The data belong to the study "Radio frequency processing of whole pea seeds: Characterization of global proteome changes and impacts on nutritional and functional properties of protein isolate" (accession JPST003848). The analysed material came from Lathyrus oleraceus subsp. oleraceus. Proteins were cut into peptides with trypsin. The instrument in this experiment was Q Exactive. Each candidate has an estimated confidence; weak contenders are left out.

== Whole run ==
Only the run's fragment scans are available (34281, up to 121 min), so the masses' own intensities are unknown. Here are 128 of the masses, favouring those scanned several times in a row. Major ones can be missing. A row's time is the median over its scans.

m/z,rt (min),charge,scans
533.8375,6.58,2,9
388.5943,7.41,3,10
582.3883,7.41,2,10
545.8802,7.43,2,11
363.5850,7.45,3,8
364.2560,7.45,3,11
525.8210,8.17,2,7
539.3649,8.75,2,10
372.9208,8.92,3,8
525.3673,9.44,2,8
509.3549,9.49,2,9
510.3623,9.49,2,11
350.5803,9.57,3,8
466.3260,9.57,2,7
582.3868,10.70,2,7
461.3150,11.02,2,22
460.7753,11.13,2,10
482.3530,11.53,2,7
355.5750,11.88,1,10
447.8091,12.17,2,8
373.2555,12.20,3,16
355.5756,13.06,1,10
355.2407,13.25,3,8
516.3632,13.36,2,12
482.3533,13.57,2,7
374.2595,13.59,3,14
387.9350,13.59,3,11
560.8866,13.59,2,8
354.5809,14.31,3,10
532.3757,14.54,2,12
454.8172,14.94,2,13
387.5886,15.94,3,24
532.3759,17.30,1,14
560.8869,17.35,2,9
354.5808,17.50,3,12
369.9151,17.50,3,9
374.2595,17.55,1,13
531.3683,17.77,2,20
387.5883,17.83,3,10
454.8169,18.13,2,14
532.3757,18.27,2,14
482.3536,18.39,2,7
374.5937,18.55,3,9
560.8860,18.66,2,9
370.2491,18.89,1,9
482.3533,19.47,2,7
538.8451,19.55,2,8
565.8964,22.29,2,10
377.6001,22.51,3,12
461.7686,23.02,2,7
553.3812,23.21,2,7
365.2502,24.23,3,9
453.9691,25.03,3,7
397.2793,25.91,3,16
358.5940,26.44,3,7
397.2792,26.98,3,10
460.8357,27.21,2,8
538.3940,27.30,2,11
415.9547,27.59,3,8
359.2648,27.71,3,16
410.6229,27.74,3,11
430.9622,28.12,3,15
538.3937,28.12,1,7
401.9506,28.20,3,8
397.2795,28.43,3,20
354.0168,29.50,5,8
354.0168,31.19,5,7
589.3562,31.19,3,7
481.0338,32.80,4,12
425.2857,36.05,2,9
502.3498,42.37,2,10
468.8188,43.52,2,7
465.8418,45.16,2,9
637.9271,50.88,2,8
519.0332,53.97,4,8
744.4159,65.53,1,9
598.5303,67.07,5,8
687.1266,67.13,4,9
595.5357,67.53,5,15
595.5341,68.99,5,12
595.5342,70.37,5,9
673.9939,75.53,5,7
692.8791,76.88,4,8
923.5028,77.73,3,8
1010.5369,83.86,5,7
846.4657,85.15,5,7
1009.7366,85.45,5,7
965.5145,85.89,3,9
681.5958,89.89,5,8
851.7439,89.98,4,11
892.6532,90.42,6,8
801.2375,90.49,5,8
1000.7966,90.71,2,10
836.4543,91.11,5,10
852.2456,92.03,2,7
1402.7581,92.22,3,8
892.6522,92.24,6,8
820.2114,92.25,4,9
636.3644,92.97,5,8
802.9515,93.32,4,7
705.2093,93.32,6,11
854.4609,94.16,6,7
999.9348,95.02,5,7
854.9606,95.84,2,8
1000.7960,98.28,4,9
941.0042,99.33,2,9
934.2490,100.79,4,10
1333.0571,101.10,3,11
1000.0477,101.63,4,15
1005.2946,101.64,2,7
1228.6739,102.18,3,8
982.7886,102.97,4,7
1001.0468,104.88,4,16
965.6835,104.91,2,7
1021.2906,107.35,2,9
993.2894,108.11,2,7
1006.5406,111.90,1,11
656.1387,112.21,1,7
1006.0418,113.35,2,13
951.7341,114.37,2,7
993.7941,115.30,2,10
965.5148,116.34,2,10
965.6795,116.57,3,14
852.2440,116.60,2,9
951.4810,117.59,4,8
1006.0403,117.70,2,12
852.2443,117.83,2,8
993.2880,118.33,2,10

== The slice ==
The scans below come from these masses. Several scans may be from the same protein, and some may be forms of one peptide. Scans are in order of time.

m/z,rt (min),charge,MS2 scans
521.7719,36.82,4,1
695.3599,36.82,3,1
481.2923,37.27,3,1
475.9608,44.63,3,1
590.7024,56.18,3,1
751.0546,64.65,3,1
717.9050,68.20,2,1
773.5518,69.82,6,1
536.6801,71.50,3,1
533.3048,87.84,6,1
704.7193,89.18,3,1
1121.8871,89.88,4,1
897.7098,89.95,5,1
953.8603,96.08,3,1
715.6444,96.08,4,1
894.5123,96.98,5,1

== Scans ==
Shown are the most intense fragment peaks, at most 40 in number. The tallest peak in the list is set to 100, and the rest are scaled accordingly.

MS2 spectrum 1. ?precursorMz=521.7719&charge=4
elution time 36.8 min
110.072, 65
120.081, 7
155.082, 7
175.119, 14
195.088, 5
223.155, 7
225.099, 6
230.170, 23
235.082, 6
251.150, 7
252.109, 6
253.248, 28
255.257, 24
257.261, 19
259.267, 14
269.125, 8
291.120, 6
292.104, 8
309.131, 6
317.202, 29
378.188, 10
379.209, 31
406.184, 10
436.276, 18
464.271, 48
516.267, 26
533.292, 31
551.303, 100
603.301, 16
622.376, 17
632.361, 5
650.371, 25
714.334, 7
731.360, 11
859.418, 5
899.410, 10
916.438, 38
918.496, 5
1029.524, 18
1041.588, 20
Assigned peaks: 175.119 = y1, 379.209 = y3, 516.267 = y4, 603.301 = y5, 731.360 = y6, 859.418 = y7, 916.438 = y8, 1029.524 = y9, 317.202 = b1, 464.271 = b2, 551.303 = b3, 650.371 = b4, 918.496 = b7, 714.334 = y6-17, 899.410 = y8-17, 533.292 = b3-18, 632.361 = b4-18, 436.276 = a2, 622.376 = a4, 155.082 = internal PG, 195.088 = internal HG, 223.155 = internal HL-28, 225.099 = internal SH, 251.150 = internal HL, 252.109 = internal NH, 269.125 = internal PGN, 309.131 = internal GNH, 406.184 = internal PGNH, 110.072 = Imm-H, 120.081 = Imm-F, 230.170 = cleaved tag
Peptide: [TMT6plex]-SFSVPGNHLGQQSHGFR
Probability correct: 0.99

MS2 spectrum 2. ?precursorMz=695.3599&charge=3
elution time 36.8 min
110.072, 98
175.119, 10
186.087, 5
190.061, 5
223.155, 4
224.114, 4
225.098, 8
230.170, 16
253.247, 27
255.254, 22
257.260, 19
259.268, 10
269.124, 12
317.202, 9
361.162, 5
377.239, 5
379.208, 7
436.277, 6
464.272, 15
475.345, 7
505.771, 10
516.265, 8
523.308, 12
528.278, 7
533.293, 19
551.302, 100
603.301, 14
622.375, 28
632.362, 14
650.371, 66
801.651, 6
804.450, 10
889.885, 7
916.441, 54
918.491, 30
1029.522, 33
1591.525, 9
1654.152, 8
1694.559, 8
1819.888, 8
Same neutral mass as scan 1, at another charge and at about the same time. Shared peaks include that scan's b4, b7, y1, y3, y4, y5, y8 and y9.
Assigned peaks: 175.119 = y1, 379.208 = y3, 516.265 = y4, 603.301 = y5, 916.441 = y8, 1029.522 = y9, 317.202 = b1, 464.272 = b2, 551.302 = b3, 650.371 = b4, 804.450 = b6, 918.491 = b7, 528.278 = b8(2+), 533.293 = b3-18, 632.362 = b4-18, 436.277 = a2, 523.308 = a3, 622.375 = a4, 186.087 = internal GQ, 225.098 = internal SH, 269.124 = internal PGN, 110.072 = Imm-H, 230.170 = cleaved tag
Peptide: [TMT6plex]-SFSVPGNHLGQQSHGFR
Probability correct: 0.99

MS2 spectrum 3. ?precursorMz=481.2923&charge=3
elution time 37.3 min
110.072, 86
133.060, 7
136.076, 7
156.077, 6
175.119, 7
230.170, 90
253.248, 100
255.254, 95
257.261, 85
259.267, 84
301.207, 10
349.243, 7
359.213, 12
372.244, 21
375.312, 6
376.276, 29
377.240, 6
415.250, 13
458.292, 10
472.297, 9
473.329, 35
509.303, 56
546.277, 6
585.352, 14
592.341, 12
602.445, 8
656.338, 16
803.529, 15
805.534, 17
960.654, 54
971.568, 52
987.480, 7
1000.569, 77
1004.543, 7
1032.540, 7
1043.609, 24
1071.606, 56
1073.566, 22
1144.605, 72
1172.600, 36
Assigned peaks: 376.276 = y1, 473.329 = y2, 301.207 = b1, 372.244 = b2, 509.303 = b3, 656.338 = b4, 592.341 = b4-64, 110.072 = Imm-H, 230.170 = cleaved tag
Peptide: [TMT6plex]-AAHM[Oxidation]LSLPK[TMT6plex]
Probability correct: 0.99

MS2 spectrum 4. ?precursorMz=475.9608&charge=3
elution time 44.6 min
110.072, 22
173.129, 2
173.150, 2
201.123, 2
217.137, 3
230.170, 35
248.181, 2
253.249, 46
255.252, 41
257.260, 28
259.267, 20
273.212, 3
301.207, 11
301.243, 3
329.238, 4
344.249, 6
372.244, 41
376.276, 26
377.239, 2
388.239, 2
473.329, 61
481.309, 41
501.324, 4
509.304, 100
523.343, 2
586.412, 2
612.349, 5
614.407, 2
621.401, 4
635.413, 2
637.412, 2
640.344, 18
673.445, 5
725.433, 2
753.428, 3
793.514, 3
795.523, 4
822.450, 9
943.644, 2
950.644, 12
Compared with scan 3, the neutral mass is about 15.99 Da lighter. Recurring here: scan 3's b1, b2, b3, y1 and y2. Moved by the same mass: that scan's b4 to 640.344.
Assigned peaks: 376.276 = y1, 473.329 = y2, 586.412 = y3, 673.445 = y4, 301.207 = b1, 372.244 = b2, 509.304 = b3, 640.344 = b4, 753.428 = b5, 822.450 = b6-18, 273.212 = a1, 344.249 = a2, 481.309 = a3, 612.349 = a4, 725.433 = a5, 173.129 = internal LS-28, 201.123 = internal LS, 110.072 = Imm-H, 230.170 = cleaved tag
Peptide: [TMT6plex]-AAHMLSLPK[TMT6plex]
Probability correct: 0.99

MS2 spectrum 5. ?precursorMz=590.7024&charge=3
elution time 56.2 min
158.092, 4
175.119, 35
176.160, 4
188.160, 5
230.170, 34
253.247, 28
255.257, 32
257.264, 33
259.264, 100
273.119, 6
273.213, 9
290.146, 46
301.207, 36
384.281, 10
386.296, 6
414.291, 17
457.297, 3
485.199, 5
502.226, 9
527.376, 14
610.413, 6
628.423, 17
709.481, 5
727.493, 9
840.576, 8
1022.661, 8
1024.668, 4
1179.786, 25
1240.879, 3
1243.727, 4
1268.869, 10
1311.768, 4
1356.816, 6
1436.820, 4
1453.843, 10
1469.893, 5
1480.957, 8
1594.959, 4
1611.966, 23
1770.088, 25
Assigned peaks: 175.119 = y1, 1243.727 = y9, 1356.816 = y10, 1469.893 = y11, 301.207 = b1, 414.291 = b2, 527.376 = b3, 158.092 = y1-17, 273.213 = a1, 386.296 = a2, 1770.088 = precursor, 230.170 = cleaved tag
Peptide: [TMT6plex]-AILEK[TMT6plex]EPGVVTR
Probability correct: 0.70

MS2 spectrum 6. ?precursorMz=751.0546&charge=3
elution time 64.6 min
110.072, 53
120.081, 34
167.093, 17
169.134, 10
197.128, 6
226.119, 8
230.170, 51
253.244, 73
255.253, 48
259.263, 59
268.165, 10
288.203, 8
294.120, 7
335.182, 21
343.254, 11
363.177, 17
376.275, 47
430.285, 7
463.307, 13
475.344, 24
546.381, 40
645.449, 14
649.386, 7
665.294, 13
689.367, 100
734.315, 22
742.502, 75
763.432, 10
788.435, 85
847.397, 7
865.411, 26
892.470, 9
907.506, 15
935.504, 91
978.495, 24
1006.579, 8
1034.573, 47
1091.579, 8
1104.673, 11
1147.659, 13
Assigned peaks: 376.275 = y1, 463.307 = y2, 649.386 = y3, 763.432 = y4, 892.470 = y5, 665.294 = b4, 865.411 = b6, 978.495 = b7, 1091.579 = b8, 734.315 = b5-18, 847.397 = b6-18, 110.072 = Imm-H, 230.170 = cleaved tag
Peptide: [+229.1629]-C[+45.9877]SAQSLLIMHENWSK[+229.1629]
Probability correct: 0.90
Probable co-eluting peptide: [TMT6plex]-LSSGDVFVIPAGHPVAVK[TMT6plex] (3+, m/z 751.11): 430.285 = b2, 475.344 = y2, 546.381 = y3, 645.449 = y4, 689.367 = b5, 742.502 = y5, 788.435 = b6, 935.504 = b7, 1034.573 = b8, 1104.673 = y9, 1147.659 = b9

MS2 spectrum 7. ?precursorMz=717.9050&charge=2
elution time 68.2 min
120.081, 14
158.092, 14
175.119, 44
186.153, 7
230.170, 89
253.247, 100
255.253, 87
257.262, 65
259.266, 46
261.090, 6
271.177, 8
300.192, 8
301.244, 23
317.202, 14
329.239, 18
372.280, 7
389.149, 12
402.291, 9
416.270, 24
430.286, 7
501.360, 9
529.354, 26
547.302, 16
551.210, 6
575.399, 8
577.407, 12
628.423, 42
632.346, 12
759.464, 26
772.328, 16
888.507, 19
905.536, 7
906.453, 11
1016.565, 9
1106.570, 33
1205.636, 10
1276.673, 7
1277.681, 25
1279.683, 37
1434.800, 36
Assigned peaks: 175.119 = y1, 547.302 = y4, 906.453 = y7, 1106.570 = y9, 329.239 = b1, 416.270 = b2, 529.354 = b3, 628.423 = b4, 759.464 = b5, 888.507 = b6, 1016.565 = b7, 158.092 = y1-17, 271.177 = y2-17, 301.244 = a1, 501.360 = a3, 1434.800 = precursor, 300.192 = internal SIV, 389.149 = internal MEQ, 230.170 = cleaved tag
Peptide: [TMT6plex]-VSIVMEQMLR
Probability correct: 0.99

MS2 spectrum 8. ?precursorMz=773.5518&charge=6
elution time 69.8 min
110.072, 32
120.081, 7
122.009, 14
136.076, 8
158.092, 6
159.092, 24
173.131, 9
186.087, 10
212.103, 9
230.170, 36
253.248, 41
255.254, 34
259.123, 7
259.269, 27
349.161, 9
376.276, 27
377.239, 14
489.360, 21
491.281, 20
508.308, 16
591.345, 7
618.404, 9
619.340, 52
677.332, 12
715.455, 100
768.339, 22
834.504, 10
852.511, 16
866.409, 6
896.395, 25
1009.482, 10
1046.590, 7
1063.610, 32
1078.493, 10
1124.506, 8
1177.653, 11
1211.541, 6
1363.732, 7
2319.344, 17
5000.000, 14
Assigned peaks: 376.276 = y1, 489.360 = y2, 618.404 = y3, 715.455 = y4, 852.511 = y5, 1063.610 = y7, 1177.653 = y8, 1363.732 = y9, 377.239 = b1, 491.281 = b2, 619.340 = b3, 768.339 = b4, 896.395 = b5, 1009.482 = b6, 1124.506 = b7, 1211.541 = b8, 834.504 = y5-18, 1046.590 = y7-17, 591.345 = a3, 158.092 = internal NA-28, 186.087 = internal NA, 212.103 = internal NP, 349.161 = internal PNH, 110.072 = Imm-H, 120.081 = Imm-F, 159.092 = Imm-W, 230.170 = cleaved tag
Peptide: [+229.1629]-FNQC[+45.9877]QLDSINALEPDHRVESEAGLTETWNPNHPELK[+229.1629]
Probability correct: 0.90

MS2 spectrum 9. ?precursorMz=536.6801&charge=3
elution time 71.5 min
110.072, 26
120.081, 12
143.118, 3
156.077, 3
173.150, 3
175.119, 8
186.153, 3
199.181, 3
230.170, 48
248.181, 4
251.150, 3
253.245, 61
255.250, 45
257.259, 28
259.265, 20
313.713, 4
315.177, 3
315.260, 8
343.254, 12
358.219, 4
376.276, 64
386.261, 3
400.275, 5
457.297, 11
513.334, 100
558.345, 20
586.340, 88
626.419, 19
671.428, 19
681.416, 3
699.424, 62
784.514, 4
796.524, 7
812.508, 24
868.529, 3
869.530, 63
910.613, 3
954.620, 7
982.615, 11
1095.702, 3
Assigned peaks: 376.276 = y1, 513.334 = y2, 626.419 = y3, 313.713 = y3(2+), 796.524 = y5, 343.254 = b1, 400.275 = b2, 457.297 = b3, 586.340 = b4, 699.424 = b5, 812.508 = b6, 869.530 = b7, 982.615 = b8, 1095.702 = b9, 681.416 = b5-18, 315.260 = a1, 558.345 = a4, 671.428 = a5, 784.514 = a6, 954.620 = a8, 251.150 = internal LH, 110.072 = Imm-H, 230.170 = cleaved tag
Peptide: [TMT6plex]-LGGELLGLLHK[TMT6plex]
Probability correct: 0.99

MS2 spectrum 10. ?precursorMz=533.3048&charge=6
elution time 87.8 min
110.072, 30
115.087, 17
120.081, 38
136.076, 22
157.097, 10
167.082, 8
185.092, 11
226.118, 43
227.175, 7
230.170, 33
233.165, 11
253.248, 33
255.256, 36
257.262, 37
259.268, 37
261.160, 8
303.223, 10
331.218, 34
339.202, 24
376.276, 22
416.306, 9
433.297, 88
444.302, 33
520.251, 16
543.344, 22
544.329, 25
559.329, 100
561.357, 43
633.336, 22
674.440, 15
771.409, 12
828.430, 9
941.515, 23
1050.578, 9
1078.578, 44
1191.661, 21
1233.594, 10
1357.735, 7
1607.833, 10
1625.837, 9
Assigned peaks: 376.276 = y1, 433.297 = y2, 561.357 = y3, 674.440 = y4, 331.218 = b1, 444.302 = b2, 559.329 = b3, 771.409 = b5, 828.430 = b6, 941.515 = b7, 1078.578 = b8, 1191.661 = b9, 1625.837 = b13, 543.344 = y3-18, 544.329 = y3-17, 1357.735 = b11-18, 1607.833 = b13-18, 303.223 = a1, 416.306 = a2, 1050.578 = a8, 157.097 = internal PS-28, 167.082 = internal PS-18, 185.092 = internal PS, 226.118 = internal PQ, 227.175 = internal LI, 233.165 = internal IF-28, 261.160 = internal IF, 339.202 = internal PQL, 520.251 = internal PN[Deamidated]GLH, 633.336 = internal PN[Deamidated]GLHL, 110.072 = Imm-H, 120.081 = Imm-F, 136.076 = Imm-Y, 230.170 = cleaved tag
Peptide: [TMT6plex]-TIDPN[Deamidated]GLHLPSYSPSPQLIFIIQGK[TMT6plex]
Probability correct: 0.98

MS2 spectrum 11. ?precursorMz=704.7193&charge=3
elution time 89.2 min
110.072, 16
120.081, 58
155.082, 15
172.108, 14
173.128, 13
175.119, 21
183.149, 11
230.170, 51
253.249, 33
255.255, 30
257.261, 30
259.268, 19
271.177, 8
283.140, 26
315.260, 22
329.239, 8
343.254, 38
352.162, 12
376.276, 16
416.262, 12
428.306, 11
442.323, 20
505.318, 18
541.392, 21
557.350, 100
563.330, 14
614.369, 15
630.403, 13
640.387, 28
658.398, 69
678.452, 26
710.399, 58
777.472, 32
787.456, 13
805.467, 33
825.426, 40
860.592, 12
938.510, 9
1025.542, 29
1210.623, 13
Assigned peaks: 175.119 = y1, 416.262 = y4, 563.330 = y5, 710.399 = y6, 825.426 = y7, 938.510 = y8, 1025.542 = y9, 1210.623 = y11, 343.254 = b1, 442.323 = b2, 557.350 = b3, 658.398 = b4, 805.467 = b5, 271.177 = y2-17, 640.387 = b4-18, 787.456 = b5-18, 315.260 = a1, 630.403 = a4, 777.472 = a5, 155.082 = internal PG, 283.140 = internal PGQ, 120.081 = Imm-F, 230.170 = cleaved tag
Peptide: [TMT6plex]-LVDTFPGQSIDFFGALR
Probability correct: 0.50
Lower-ranked matches: [TMT6plex]-IVDTFPGQSIDFFGALR - 0.50

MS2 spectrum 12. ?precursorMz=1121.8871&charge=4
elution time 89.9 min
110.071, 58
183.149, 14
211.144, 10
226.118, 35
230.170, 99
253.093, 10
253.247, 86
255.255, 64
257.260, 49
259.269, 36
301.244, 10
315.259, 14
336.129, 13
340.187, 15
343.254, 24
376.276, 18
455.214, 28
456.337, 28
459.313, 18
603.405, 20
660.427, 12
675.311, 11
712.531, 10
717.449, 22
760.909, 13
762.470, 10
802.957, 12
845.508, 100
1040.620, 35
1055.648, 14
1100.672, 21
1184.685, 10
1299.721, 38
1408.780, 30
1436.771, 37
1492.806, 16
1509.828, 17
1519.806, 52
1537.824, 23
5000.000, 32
Assigned peaks: 376.276 = y1, 343.254 = b1, 456.337 = b2, 603.405 = b3, 660.427 = b4, 717.449 = b5, 845.508 = b6, 1055.648 = b8, 1184.685 = b9, 1299.721 = b10, 1436.771 = b11, 1537.824 = b12, 459.313 = y2-64, 1040.620 = y7-64, 1519.806 = b12-18, 315.259 = a1, 1408.780 = a11, 1509.828 = a12, 183.149 = internal PL-28, 211.144 = internal PL, 226.118 = internal QP, 253.093 = internal DH, 340.187 = internal PLE, 455.214 = internal PLED, 110.071 = Imm-H, 230.170 = cleaved tag
Peptide: [TMT6plex]-LLFGGQPLEDHTIPQIYGAIK[TMT6plex]PTAVYVPLEEIM[Oxidation]K[TMT6plex]
Probability correct: 0.90

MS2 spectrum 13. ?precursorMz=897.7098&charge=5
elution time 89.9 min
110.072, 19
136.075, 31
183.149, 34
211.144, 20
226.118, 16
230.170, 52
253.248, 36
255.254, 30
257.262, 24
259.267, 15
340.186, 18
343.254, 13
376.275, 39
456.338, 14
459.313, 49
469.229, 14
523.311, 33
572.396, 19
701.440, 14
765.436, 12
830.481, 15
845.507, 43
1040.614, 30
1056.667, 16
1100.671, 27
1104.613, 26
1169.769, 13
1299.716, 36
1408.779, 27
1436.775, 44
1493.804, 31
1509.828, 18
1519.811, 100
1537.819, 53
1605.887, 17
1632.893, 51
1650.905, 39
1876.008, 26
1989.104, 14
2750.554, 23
Same neutral mass as scan 12, at another charge and at about the same time. Recurring here: that scan's b1, b2, b6, b10, b11, b12 and y1.
Assigned peaks: 376.275 = y1, 523.311 = y2, 765.436 = y4, 1104.613 = y7, 343.254 = b1, 456.338 = b2, 845.507 = b6, 1299.716 = b10, 1436.775 = b11, 1537.819 = b12, 1650.905 = b13, 1876.008 = b15, 1989.104 = b16, 2750.554 = b21, 459.313 = y2-64, 572.396 = y3-64, 701.440 = y4-64, 830.481 = y5-64, 1040.614 = y7-64, 1519.811 = b12-18, 1632.893 = b13-18, 1408.779 = a11, 1509.828 = a12, 183.149 = internal PL-28, 211.144 = internal PL, 226.118 = internal QP, 340.186 = internal PLE, 469.229 = internal PLEE, 110.072 = Imm-H, 136.075 = Imm-Y, 230.170 = cleaved tag
Peptide: [TMT6plex]-LLFGGQPLEDHTIPQIYGAIK[TMT6plex]PTAVYVPLEEIM[Oxidation]K[TMT6plex]
Probability correct: 0.90

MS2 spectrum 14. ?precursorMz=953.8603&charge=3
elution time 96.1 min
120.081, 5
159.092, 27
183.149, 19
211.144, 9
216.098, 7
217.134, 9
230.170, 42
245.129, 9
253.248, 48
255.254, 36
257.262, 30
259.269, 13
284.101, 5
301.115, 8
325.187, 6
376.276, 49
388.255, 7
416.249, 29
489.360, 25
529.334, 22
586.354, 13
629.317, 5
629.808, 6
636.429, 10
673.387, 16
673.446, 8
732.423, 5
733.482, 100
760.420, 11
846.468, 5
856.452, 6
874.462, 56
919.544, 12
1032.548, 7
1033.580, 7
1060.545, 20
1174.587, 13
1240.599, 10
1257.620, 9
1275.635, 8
Assigned peaks: 376.276 = y1, 489.360 = y2, 636.429 = y3, 733.482 = y4, 919.544 = y6, 1033.580 = y7, 416.249 = b1, 529.334 = b2, 586.354 = b3, 673.387 = b4, 760.420 = b5, 874.462 = b6, 1060.545 = b7, 1174.587 = b8, 1275.635 = b9, 856.452 = b6-18, 1257.620 = b9-18, 388.255 = a1, 732.423 = a5, 846.468 = a6, 1032.548 = a7, 183.149 = internal PL-28, 211.144 = internal PL, 216.098 = internal NT, 217.134 = internal PF-28, 245.129 = internal PF, 301.115 = internal NGE, 325.187 = internal PLN, 120.081 = Imm-F, 159.092 = Imm-W, 230.170 = cleaved tag
Peptide: [TMT6plex]-WIGSSNWNTILDPLNGEPFIK[TMT6plex]
Probability correct: 0.90

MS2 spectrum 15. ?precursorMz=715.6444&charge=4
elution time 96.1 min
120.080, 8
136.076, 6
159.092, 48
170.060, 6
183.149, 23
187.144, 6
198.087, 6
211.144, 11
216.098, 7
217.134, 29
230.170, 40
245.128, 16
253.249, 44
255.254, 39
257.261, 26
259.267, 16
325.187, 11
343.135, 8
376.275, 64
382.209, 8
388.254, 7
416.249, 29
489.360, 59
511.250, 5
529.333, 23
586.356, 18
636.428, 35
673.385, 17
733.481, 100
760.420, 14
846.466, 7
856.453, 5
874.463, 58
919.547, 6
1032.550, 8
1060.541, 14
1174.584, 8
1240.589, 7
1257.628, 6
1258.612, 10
The same neutral mass as scan 14, at another charge and at about the same time. Shared peaks include that scan's b6, b7, b8, y1, y2, y3, y4 and y6.
Assigned peaks: 376.275 = y1, 489.360 = y2, 636.428 = y3, 733.481 = y4, 919.547 = y6, 416.249 = b1, 529.333 = b2, 586.356 = b3, 673.385 = b4, 760.420 = b5, 874.463 = b6, 1060.541 = b7, 1174.584 = b8, 856.453 = b6-18, 1257.628 = b9-18, 1258.612 = b9-17, 388.254 = a1, 846.466 = a6, 1032.550 = a7, 183.149 = internal PL-28, 198.087 = internal NT-18, 211.144 = internal PL, 216.098 = internal NT, 217.134 = internal PF-28, 245.128 = internal PF, 325.187 = internal PLN, 382.209 = internal PLNG, 511.250 = internal PLNGE, 120.080 = Imm-F, 159.092 = Imm-W, 230.170 = cleaved tag
Peptide: [TMT6plex]-WIGSSNWNTILDPLNGEPFIK[TMT6plex]
Probability correct: 0.99

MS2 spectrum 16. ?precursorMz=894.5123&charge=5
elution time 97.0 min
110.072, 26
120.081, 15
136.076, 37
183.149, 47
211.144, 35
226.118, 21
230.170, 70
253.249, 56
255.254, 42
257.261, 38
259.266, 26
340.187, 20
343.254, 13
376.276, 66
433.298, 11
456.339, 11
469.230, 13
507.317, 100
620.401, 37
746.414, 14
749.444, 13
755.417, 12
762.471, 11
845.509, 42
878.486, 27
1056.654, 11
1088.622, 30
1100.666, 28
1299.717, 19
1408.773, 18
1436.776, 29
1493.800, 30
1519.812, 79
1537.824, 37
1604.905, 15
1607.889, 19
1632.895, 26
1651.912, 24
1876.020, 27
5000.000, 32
Relative to scan 13, the neutral mass is about 15.99 Da lighter. Shared peaks include scan 13's b1, b2, b6, b10, b11, b12, b15 and y1. Moved by the same mass: that scan's y2 to 507.317, y4 to 749.444, y7 to 1088.622.
Assigned peaks: 376.276 = y1, 507.317 = y2, 620.401 = y3, 749.444 = y4, 878.486 = y5, 1088.622 = y7, 343.254 = b1, 456.339 = b2, 845.509 = b6, 1299.717 = b10, 1436.776 = b11, 1537.824 = b12, 1876.020 = b15, 1519.812 = b12-18, 1632.895 = b13-18, 1408.773 = a11, 183.149 = internal PL-28, 211.144 = internal PL, 226.118 = internal QP, 340.187 = internal PLE, 469.230 = internal PLEE, 110.072 = Imm-H, 120.081 = Imm-F, 136.076 = Imm-Y, 230.170 = cleaved tag
Peptide: [TMT6plex]-LLFGGQPLEDHTIPQIYGAIK[TMT6plex]PTAVYVPLEEIMK[TMT6plex]
Probability correct: 0.90

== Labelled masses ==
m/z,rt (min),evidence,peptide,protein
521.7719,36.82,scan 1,[TMT6plex]-SFSVPGNHLGQQSHGFR,Aldehyde dehydrogenase domain-containing protein (A0A9D5ASE6)
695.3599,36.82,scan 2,[TMT6plex]-SFSVPGNHLGQQSHGFR,Aldehyde dehydrogenase domain-containing protein (A0A9D5ASE6)
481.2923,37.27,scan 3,[TMT6plex]-AAHM[Oxidation]LSLPK[TMT6plex],Aldehyde dehydrogenase domain-containing protein (A0A9D5ASE6)
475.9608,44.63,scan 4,[TMT6plex]-AAHMLSLPK[TMT6plex],Aldehyde dehydrogenase domain-containing protein (A0A9D5ASE6)
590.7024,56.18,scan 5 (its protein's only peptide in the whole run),[TMT6plex]-AILEK[TMT6plex]EPGVVTR (uncertain),"PGG domain-containing protein (A0A9D4VWU7), if the peptide is right (rests on one peptide)"
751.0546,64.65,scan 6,[+229.1629]-C[+45.9877]SAQSLLIMHENWSK[+229.1629],Aldehyde dehydrogenase domain-containing protein (A0A9D5ASE6)
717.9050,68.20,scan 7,[TMT6plex]-VSIVMEQMLR,Aldehyde dehydrogenase domain-containing protein (A0A9D5ASE6)
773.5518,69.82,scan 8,[+229.1629]-FNQC[+45.9877]QLDSINALEPDHRVESEAGLTETWNPNHPELK[+229.1629],Cupin type-1 domain-containing protein (A0A9D4W9W0)
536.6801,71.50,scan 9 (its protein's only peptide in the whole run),[TMT6plex]-LGGELLGLLHK[TMT6plex],OAT (rests on one peptide)
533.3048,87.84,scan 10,[TMT6plex]-TIDPN[Deamidated]GLHLPSYSPSPQLIFIIQGK[TMT6plex],Cupin type-1 domain-containing protein (A0A9D4W9W0)
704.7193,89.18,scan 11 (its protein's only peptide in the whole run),[TMT6plex]-LVDTFPGQSIDFFGALR (I or L uncertain),"Ribulose bisphosphate carboxylase/oxygenase activase, chloroplastic (A0A9D5AH20) (rests on one peptide)"
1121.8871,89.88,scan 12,[TMT6plex]-LLFGGQPLEDHTIPQIYGAIK[TMT6plex]PTAVYVPLEEIM[Oxidation]K[TMT6plex],Aldehyde dehydrogenase domain-containing protein (A0A9D5ASE6)
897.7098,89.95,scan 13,[TMT6plex]-LLFGGQPLEDHTIPQIYGAIK[TMT6plex]PTAVYVPLEEIM[Oxidation]K[TMT6plex],Aldehyde dehydrogenase domain-containing protein (A0A9D5ASE6)
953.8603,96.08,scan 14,[TMT6plex]-WIGSSNWNTILDPLNGEPFIK[TMT6plex],Aldehyde dehydrogenase domain-containing protein (A0A9D5ASE6)
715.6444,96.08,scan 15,[TMT6plex]-WIGSSNWNTILDPLNGEPFIK[TMT6plex],Aldehyde dehydrogenase domain-containing protein (A0A9D5ASE6)
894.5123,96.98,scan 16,[TMT6plex]-LLFGGQPLEDHTIPQIYGAIK[TMT6plex]PTAVYVPLEEIMK[TMT6plex],Aldehyde dehydrogenase domain-containing protein (A0A9D5ASE6)

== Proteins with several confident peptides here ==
- Scans 1, 2, 3, 4, 6, 7, 12, 13, 14, 15 and 16: 6 peptides of Aldehyde dehydrogenase domain-containing protein (KIW84_041706, A0A9D5ASE6). These scans cover residues 60-80, 124-132, 177-193, 234-243, 335-349 and 396-429 of its 555 residues.
- Scans 8 and 10: 2 peptides of Cupin type-1 domain-containing protein (KIW84_063801, A0A9D4W9W0). These scans cover residues 30-65 and 75-99 of its 566 residues.